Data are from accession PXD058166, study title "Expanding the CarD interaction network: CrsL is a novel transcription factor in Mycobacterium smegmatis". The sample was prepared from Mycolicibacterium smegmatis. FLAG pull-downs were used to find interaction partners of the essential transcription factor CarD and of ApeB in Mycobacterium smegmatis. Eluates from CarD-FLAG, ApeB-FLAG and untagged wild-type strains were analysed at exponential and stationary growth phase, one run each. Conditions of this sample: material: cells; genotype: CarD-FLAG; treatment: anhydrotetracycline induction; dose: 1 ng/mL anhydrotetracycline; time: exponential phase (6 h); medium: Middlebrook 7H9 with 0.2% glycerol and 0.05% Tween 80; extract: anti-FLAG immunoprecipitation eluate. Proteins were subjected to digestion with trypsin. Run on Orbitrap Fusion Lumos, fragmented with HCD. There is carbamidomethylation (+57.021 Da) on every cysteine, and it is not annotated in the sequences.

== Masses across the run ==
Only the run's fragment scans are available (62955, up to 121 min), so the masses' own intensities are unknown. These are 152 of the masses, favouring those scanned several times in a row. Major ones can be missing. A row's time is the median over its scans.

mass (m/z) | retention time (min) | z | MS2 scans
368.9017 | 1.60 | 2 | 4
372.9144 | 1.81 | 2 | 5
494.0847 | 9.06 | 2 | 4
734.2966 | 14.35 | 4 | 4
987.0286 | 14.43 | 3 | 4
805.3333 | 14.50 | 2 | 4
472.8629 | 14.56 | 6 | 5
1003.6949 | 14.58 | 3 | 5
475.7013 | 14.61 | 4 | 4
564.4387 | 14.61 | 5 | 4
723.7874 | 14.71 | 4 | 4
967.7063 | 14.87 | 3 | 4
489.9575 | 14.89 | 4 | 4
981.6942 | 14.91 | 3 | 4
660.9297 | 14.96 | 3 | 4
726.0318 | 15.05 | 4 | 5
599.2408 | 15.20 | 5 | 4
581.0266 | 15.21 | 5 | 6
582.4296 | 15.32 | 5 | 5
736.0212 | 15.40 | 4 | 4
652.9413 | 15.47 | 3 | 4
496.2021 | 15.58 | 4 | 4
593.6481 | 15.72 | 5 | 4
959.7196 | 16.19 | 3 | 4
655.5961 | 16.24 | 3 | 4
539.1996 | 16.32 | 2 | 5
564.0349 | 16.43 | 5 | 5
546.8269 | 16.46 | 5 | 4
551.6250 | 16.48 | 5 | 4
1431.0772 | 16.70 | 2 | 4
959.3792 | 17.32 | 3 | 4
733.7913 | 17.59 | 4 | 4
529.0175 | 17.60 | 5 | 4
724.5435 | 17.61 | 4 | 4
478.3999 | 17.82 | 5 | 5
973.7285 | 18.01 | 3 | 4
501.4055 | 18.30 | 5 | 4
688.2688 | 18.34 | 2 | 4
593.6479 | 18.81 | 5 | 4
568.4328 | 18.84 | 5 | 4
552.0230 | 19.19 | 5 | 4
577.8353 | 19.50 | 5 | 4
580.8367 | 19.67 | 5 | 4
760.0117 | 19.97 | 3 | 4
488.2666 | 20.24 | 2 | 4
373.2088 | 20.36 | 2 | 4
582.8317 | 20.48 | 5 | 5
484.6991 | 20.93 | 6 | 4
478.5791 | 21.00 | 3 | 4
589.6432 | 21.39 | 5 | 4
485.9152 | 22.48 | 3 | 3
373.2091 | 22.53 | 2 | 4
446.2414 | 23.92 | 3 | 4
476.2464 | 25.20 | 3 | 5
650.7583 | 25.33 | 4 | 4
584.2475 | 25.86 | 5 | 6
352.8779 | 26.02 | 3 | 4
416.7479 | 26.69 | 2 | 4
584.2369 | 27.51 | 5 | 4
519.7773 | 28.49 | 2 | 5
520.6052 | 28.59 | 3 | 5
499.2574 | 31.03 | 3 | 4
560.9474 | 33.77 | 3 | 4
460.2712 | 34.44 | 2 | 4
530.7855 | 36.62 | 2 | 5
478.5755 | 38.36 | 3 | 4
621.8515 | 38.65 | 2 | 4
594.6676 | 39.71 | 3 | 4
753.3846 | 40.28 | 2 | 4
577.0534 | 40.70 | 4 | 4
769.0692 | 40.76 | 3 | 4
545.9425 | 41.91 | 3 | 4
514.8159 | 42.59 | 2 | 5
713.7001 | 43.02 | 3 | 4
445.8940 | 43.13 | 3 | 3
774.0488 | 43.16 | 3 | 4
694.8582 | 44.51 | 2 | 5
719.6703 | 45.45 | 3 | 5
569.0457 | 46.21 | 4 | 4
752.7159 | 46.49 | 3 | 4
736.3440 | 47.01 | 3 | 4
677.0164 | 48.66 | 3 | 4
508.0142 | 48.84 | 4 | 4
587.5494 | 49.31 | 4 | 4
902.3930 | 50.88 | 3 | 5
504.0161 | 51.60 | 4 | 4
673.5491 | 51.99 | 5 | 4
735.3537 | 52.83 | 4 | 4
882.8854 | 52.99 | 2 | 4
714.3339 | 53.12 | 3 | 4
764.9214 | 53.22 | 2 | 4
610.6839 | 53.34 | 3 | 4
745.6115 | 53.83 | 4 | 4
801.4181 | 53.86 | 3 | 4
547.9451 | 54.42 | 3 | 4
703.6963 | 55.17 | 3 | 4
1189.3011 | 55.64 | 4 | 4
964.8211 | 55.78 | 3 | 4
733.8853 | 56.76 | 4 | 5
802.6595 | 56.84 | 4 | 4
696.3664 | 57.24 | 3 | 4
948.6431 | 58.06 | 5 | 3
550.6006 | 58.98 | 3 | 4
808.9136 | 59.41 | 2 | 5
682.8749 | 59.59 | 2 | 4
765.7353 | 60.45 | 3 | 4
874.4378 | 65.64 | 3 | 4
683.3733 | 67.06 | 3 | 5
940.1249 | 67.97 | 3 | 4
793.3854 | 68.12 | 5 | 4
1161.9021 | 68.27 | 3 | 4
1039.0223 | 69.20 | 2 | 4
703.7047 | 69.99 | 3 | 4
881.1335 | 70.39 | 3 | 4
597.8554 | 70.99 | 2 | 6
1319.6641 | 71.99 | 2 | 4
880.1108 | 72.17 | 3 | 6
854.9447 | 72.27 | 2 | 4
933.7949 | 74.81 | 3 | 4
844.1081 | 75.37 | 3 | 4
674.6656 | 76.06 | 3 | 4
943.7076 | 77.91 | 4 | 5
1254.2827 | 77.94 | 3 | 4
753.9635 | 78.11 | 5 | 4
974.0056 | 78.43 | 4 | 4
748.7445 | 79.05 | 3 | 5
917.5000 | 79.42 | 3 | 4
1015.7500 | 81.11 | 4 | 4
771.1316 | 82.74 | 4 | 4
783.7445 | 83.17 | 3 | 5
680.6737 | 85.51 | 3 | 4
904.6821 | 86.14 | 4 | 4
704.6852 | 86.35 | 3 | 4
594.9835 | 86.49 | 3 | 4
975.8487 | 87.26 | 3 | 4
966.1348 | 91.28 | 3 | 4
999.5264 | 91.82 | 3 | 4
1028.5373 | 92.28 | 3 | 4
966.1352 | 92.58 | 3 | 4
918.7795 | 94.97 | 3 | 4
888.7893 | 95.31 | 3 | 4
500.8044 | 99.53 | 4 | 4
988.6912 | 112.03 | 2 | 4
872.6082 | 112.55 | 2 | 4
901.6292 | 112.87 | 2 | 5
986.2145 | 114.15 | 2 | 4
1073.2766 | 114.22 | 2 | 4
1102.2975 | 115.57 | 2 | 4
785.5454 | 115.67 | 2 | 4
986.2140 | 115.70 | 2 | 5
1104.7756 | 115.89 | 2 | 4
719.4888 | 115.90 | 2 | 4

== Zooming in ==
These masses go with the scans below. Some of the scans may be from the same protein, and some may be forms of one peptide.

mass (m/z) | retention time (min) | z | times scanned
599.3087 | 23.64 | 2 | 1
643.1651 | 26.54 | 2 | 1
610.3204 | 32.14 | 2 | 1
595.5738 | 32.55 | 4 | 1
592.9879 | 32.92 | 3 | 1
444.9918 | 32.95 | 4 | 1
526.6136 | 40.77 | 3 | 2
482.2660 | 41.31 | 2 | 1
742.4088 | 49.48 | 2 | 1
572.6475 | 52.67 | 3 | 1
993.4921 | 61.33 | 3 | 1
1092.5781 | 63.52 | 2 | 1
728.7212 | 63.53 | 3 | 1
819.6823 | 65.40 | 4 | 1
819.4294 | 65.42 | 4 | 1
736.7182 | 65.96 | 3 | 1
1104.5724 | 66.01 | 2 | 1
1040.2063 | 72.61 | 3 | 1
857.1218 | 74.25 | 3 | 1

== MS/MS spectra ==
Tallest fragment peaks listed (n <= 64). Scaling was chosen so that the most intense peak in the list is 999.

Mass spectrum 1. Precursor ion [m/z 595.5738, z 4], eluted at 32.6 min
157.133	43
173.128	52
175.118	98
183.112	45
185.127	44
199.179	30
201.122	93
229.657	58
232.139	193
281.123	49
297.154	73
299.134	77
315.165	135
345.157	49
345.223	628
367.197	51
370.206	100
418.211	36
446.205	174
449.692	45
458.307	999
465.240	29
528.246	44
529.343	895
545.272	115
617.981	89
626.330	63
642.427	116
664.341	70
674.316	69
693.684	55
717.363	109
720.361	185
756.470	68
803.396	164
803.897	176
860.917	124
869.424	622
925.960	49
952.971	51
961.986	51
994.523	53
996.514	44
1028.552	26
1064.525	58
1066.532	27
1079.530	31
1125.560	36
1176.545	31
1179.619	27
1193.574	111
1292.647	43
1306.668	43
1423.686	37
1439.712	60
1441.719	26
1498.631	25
Candidates, best first: no reliable match

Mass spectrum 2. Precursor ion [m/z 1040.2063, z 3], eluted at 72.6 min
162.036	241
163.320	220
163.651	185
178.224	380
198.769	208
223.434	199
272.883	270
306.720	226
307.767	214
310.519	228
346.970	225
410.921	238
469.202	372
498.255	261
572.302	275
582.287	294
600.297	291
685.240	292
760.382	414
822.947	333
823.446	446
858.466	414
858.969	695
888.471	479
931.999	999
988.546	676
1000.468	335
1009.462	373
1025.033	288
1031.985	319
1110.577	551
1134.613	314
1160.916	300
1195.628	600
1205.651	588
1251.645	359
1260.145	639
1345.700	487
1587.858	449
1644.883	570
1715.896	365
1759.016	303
Candidates, best first:
1) AASEAGIEGLDELFAGPTAIAFVKGEAVDAAK - 90%
Source protein: Large ribosomal subunit protein uL10 (rplJ, A0QS62)
Fragment ions:
* 469.202 = b6-H2O
* 572.302 = a7
* 582.287 = b7-H2O
* 600.297 = b7
* 760.382 = y8
* 822.947 = y17²⁺
* 823.446 = y17²⁺ isotope
* 858.466 = y18²⁺
* 858.969 = y18²⁺ isotope
* 888.471 = y9
* 931.999 = y19²⁺
* 988.546 = y20²⁺
* 1110.577 = y22²⁺
* 1134.613 = y11
* 1195.628 = y24²⁺
* 1205.651 = y12
* 1251.645 = y25-NH3²⁺
* 1260.145 = y25²⁺
* 1587.858 = y16
* 1644.883 = y17

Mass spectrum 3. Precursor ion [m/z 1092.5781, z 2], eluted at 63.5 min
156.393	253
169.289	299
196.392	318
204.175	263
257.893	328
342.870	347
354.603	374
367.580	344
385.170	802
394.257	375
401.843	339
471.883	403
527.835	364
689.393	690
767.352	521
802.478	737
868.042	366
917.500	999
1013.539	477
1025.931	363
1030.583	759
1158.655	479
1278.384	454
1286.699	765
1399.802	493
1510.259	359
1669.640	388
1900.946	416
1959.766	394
Candidates, best first:
1) SAPTADLELQQLDLGSLASVR - 90%
Source protein: Short-chain dehydrogenase/reductase SDR (MSMEI_0857, I7FX58)
Fragment ions:
* 385.170 = internal PTAD
* 689.393 = y7
* 767.352 = b8-H2O
* 802.478 = y8
* 917.500 = y9
* 1013.539 = y19²⁺
* 1030.583 = y10
* 1158.655 = y11
* 1286.699 = y12
* 1399.802 = y13

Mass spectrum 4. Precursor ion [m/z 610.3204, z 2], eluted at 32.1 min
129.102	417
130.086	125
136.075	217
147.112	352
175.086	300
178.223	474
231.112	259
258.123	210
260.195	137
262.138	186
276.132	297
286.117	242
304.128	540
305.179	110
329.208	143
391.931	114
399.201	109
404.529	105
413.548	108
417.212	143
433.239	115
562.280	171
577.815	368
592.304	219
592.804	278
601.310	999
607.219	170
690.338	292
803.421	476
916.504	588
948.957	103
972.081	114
Candidates, best first: none found

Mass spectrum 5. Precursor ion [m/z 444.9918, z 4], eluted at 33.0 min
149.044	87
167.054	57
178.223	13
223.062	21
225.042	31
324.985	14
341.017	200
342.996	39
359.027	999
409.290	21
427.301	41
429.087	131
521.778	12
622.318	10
Candidates, best first:
1) AKADKATAVADIAEQFK - 60%
Source protein: Large ribosomal subunit protein uL10 (rplJ, A0QS62), if the peptide is right
Fragment ions:
* 521.778 = b11²⁺
* 622.318 = y5

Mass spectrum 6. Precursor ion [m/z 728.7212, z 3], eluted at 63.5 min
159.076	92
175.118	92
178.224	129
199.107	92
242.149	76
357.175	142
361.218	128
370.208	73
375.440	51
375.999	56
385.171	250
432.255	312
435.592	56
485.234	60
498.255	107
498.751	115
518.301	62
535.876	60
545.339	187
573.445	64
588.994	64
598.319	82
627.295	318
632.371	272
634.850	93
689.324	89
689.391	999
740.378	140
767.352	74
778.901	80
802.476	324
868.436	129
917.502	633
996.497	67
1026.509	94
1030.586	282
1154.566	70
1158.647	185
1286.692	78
The same neutral mass as scan 3, in a different charge state and at about the same time. Shared peaks include scan 3's y7, y8, y9, y10, y11 and y12.
Candidates, best first:
1) SAPTADLELQQLDLGSLASVR - 99%
Source protein: Short-chain dehydrogenase/reductase SDR (MSMEI_0857, I7FX58)
Fragment ions:
* 159.076 = b2
* 175.118 = y1
* 199.107 = internal PT
* 242.149 = internal LQ
* 357.175 = b4
* 361.218 = y3
* 370.208 = internal LQQ
* 385.171 = internal PTAD
* 432.255 = y4
* 485.234 = internal QQLD
* 498.255 = internal PTADL
* 545.339 = y5
* 627.295 = internal PTADLE
* 632.371 = y6
* 634.850 = y12-H2O²⁺
* 689.391 = y7
* 767.352 = b8-H2O
* 802.476 = y8
* 917.502 = y9
* 1026.509 = b10
* 1030.586 = y10
* 1154.566 = b11
* 1158.647 = y11
* 1286.692 = y12

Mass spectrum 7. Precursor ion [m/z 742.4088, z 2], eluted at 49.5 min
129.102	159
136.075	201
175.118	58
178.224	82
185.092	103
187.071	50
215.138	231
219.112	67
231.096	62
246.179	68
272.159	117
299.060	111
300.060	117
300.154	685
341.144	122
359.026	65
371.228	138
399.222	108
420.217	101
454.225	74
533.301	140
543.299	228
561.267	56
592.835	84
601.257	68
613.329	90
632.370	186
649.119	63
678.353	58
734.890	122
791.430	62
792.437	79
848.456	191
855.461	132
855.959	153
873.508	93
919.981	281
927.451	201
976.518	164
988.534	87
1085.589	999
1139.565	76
Candidates, best first:
1) ADLVPDQIVLASSR - 99%
Source protein: NAD dependent epimerase/dehydratase family protein (MSMEG_0386, A0QPG1)
Fragment ions:
* 175.118 = y1
* 187.071 = b2
* 272.159 = a3
* 300.154 = b3
* 341.144 = internal PDQ
* 371.228 = a4
* 399.222 = b4
* 420.217 = y4
* 454.225 = internal PDQI
* 533.301 = y5
* 543.299 = y10²⁺
* 592.835 = y11²⁺
* 632.370 = y6
* 873.508 = y8
* 988.534 = y9
* 1085.589 = y10

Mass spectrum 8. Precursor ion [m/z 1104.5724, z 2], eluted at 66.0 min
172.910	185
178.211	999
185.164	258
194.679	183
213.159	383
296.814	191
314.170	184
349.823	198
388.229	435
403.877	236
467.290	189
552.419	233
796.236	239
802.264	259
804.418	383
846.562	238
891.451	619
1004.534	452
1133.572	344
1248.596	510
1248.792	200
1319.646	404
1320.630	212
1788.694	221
Candidates, best first:
1) LVLTYDALADEISSETVVNR - 90%
Source protein: AAA_3 ATPase associated with various cellular activities (MSMEI_3066, I7FDE1)
Fragment ions:
* 185.164 = a2
* 213.159 = b2
* 388.229 = y3
* 804.418 = y7
* 891.451 = y8
* 1004.534 = y9
* 1133.572 = y10
* 1248.596 = y11
* 1319.646 = y12

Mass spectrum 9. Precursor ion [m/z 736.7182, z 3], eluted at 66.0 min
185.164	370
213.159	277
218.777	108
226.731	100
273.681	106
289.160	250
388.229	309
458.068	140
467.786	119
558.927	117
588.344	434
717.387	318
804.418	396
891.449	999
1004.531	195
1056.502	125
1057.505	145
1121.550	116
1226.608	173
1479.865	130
Same neutral mass as scan 8, at another charge and at about the same time. The peaks in common include that scan's b2, y3, y7, y8 and y9.
Candidates, best first:
1) LVLTYDALADEISSETVVNR - 90%
Source protein: AAA_3 ATPase associated with various cellular activities (MSMEI_3066, I7FDE1)
Fragment ions:
* 185.164 = a2
* 213.159 = b2
* 289.160 = y2
* 388.229 = y3
* 588.344 = y5
* 717.387 = y6
* 804.418 = y7
* 891.449 = y8
* 1004.531 = y9

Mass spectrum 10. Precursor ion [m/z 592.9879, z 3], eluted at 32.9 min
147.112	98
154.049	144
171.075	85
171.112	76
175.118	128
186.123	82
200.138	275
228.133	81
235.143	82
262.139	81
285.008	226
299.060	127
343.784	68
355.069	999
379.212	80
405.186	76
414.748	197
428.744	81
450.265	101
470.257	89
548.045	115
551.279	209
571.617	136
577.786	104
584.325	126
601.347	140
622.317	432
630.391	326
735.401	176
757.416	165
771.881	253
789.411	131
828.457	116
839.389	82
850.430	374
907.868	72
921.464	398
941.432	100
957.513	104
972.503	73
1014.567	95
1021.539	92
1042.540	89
Candidates, best first:
1) AKADKATAVADIAEQFK - 99%
Source protein: Large ribosomal subunit protein uL10 (rplJ, A0QS62)
Fragment ions:
* 147.112 = y1
* 200.138 = b2
* 379.212 = b8²⁺
* 428.744 = b9²⁺
* 551.279 = y4
* 622.317 = y5
* 735.401 = y6
* 757.416 = b8
* 789.411 = y15²⁺
* 850.430 = y7
* 921.464 = y8
* 1042.540 = b11

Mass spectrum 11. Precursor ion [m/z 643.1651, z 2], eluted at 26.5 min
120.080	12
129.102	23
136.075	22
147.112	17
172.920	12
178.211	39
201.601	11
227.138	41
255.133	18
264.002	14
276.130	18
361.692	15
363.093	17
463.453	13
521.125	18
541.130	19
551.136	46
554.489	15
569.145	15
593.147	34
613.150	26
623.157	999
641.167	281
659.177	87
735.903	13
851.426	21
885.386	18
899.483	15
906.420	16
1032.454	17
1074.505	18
Candidates, best first: unassigned

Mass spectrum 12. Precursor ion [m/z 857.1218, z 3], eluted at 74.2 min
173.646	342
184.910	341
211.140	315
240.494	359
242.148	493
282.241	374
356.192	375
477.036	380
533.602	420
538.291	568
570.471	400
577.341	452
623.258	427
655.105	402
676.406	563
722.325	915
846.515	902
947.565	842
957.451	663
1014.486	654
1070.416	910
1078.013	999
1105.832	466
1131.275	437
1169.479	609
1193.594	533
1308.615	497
Candidates, best first:
1) LQNVYGPGQSLTNSYTGIVALFAR - 90%
Source protein: NAD dependent epimerase/dehydratase family protein (MSMEG_0386, A0QPG1)
Fragment ions:
* 242.148 = b2
* 356.192 = b3
* 577.341 = y5
* 676.406 = y6
* 846.515 = y8
* 947.565 = y9
Another precursor seems to contribute: DAHPMAVMCGVVGALSAFYHDSLDINNPQHR, charge 4, m/z 856.40; its peaks: b6 623.258, b7 722.325, b10 1070.416, b11 1169.479, y10 1193.594, y11 1308.615

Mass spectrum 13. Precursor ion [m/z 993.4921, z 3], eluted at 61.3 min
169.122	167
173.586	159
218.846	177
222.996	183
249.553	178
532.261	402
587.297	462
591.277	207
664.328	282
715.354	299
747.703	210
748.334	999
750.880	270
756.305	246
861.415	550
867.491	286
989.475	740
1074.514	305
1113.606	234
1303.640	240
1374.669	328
Candidates, best first:
1) ATGDVFNQAGLVATTASATNVQLSENGWR - 90%
Source protein: Extracellular ligand-binding receptor (MSMEI_3164, I7G1I1)
Fragment ions:
* 532.261 = y4
* 591.277 = b6
* 748.334 = y6
* 861.415 = y7
* 989.475 = y8
* 1074.514 = b11
* 1303.640 = y11
* 1374.669 = y12

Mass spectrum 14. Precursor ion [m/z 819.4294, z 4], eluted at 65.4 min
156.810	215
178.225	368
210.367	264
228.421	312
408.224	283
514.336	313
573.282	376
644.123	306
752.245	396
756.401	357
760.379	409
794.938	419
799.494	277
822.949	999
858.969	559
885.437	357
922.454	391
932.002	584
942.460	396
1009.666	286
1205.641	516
Relative to scan 2, this peptide measures about 156.09 Da heavier. The peaks in common include scan 2's y8, y12, y17²⁺ and y19²⁺. Moved by the same mass: that scan's b7 to 756.401 (b8 here).
Candidates, best first:
1) RAASEAGIEGLDELFAGPTAIAFVKGEAVDAAK - 60%
Source protein: Large ribosomal subunit protein uL10 (rplJ, A0QS62), if the peptide is right
Fragment ions:
* 756.401 = b8
* 760.379 = y8
* 822.949 = y17²⁺
* 885.437 = b9
* 932.002 = y19²⁺
* 942.460 = b10
* 1205.641 = y12

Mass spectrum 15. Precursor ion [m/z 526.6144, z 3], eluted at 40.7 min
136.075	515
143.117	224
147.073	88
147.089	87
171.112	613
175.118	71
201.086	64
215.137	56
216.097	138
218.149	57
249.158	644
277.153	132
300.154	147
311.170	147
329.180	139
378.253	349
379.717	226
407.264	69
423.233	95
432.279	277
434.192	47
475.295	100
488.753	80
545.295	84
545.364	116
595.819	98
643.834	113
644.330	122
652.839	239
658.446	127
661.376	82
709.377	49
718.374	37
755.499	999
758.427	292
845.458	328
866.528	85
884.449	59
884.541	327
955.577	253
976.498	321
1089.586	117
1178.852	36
Candidates, best first: no peptide assigned

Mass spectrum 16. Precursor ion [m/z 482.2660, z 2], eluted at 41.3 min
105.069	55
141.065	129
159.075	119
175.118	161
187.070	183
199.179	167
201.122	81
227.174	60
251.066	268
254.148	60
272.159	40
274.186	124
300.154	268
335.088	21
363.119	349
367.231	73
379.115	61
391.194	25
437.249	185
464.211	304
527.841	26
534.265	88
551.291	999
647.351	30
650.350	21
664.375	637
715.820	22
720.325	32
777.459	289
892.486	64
Candidates, best first:
1) ADLLNYVR - 99%
Source protein: Extracellular ligand-binding receptor (MSMEI_3164, I7G1I1)
Fragment ions:
* 159.075 = a2
* 175.118 = y1
* 187.070 = b2
* 199.179 = internal LL-CO
* 227.174 = internal LL
* 272.159 = a3
* 274.186 = y2
* 300.154 = b3
* 391.194 = internal LNY
* 437.249 = y3
* 534.265 = y4-NH3
* 551.291 = y4
* 647.351 = y5-NH3
* 664.375 = y5
* 777.459 = y6
* 892.486 = y7

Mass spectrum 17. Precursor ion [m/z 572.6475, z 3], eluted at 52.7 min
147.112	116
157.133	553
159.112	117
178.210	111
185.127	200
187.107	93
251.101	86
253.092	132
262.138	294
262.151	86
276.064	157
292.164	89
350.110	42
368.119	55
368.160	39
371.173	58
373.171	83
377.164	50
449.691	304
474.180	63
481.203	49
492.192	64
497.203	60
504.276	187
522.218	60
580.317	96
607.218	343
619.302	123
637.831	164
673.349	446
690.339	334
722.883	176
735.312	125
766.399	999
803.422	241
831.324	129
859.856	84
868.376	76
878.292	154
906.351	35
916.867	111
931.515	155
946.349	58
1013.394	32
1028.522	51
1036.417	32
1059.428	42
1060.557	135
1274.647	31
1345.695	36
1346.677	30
Candidates, best first:
1) ALSVADVEKIADLESR - 90%
Source protein: Large ribosomal subunit protein uL10 (rplJ, A0QS62)
Fragment ions:
* 157.133 = a2
* 159.112 = internal SV-CO
* 185.127 = b2
* 187.107 = internal SV
* 262.151 = y2
* 373.171 = internal SVAD
* 504.276 = y4
* 580.317 = y10²⁺
* 619.302 = y5
* 637.831 = y11²⁺
* 673.349 = y12²⁺
* 690.339 = y6
* 722.883 = y13²⁺
* 766.399 = y14²⁺
* 803.422 = y7
* 931.515 = y8
* 1060.557 = y9
* 1274.647 = y11
* 1345.695 = y12

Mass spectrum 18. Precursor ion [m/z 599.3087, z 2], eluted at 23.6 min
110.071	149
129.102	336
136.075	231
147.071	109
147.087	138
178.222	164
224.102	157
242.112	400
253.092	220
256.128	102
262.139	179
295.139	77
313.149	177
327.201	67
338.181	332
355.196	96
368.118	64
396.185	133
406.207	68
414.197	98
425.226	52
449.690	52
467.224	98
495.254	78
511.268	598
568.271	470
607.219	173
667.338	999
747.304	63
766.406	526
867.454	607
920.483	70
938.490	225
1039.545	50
Candidates, best first:
1) ASTATVVTEYR - 99%
Source protein: Large ribosomal subunit protein uL10 (rplJ, A0QS62)
Fragment ions:
* 136.075 = immonium Y
* 242.112 = b3-H2O
* 313.149 = b4-H2O
* 338.181 = y2
* 414.197 = b5-H2O
* 425.226 = y7-H2O²⁺
* 467.224 = y3
* 511.268 = y9-H2O²⁺
* 568.271 = y4
* 667.338 = y5
* 766.406 = y6
* 867.454 = y7
* 920.483 = y8-H2O
* 938.490 = y8
* 1039.545 = y9

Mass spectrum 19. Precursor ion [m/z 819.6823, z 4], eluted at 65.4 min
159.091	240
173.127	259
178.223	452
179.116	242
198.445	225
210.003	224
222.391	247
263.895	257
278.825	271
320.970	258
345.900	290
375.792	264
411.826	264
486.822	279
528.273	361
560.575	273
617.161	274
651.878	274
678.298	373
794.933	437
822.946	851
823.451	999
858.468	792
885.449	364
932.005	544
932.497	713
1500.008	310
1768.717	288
Candidates, best first:
1) RAASEAGIEGLDELFAGPTAIAFVKGEAVDAAK picked at isotope +1 - 60%
Source protein: Large ribosomal subunit protein uL10 (rplJ, A0QS62), if the peptide is right
Fragment ions:
* 528.273 = b11²⁺
* 822.946 = y17²⁺
* 823.451 = y17²⁺ isotope
* 858.468 = y18²⁺
* 885.449 = b9
* 932.005 = y19²⁺

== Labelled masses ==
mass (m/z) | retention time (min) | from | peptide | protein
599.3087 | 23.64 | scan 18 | ASTATVVTEYR | rplJ
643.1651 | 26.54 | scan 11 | unlabelled | -
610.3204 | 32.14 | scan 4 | unlabelled | -
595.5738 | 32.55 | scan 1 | unlabelled | -
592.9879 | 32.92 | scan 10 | AKADKATAVADIAEQFK | rplJ
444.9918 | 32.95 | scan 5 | AKADKATAVADIAEQFK (uncertain) | rplJ, if the peptide is right
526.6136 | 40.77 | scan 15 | unlabelled | -
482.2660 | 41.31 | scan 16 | ADLLNYVR | Extracellular ligand-binding receptor (I7G1I1)
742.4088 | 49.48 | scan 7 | ADLVPDQIVLASSR | NAD dependent epimerase/dehydratase family protein (A0QPG1)
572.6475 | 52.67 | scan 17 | ALSVADVEKIADLESR | rplJ
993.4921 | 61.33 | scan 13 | ATGDVFNQAGLVATTASATNVQLSENGWR | Extracellular ligand-binding receptor (I7G1I1)
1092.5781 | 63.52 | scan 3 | SAPTADLELQQLDLGSLASVR | Short-chain dehydrogenase/reductase SDR (I7FX58)
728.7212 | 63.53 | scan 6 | SAPTADLELQQLDLGSLASVR | Short-chain dehydrogenase/reductase SDR (I7FX58)
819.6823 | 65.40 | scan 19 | RAASEAGIEGLDELFAGPTAIAFVKGEAVDAAK picked at isotope +1 (uncertain) | rplJ, if the peptide is right
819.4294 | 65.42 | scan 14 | RAASEAGIEGLDELFAGPTAIAFVKGEAVDAAK (uncertain) | rplJ, if the peptide is right
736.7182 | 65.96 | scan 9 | LVLTYDALADEISSETVVNR | AAA_3 ATPase associated with various cellular activities (I7FDE1)
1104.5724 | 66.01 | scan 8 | LVLTYDALADEISSETVVNR | AAA_3 ATPase associated with various cellular activities (I7FDE1)
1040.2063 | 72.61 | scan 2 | AASEAGIEGLDELFAGPTAIAFVKGEAVDAAK | rplJ
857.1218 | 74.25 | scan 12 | LQNVYGPGQSLTNSYTGIVALFAR | NAD dependent epimerase/dehydratase family protein (A0QPG1)

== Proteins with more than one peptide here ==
- Scans 2, 10, 17 and 18: 4 peptides of Large ribosomal subunit protein uL10 (rplJ, A0QS62). These scans cover residues 2-29, 60-91 and 114-129 of its 175 residues. Scans 5, 14 and 19 may belong here too.
- Scans 7 and 12: 2 peptides of NAD dependent epimerase/dehydratase family protein (MSMEG_0386, A0QPG1). These scans cover residues 134-147 and 233-256 of its 377 residues.
- Scans 13 and 16: 2 peptides of Extracellular ligand-binding receptor (MSMEI_3164, I7G1I1). These scans cover residues 156-184 and 366-373 of its 403 residues.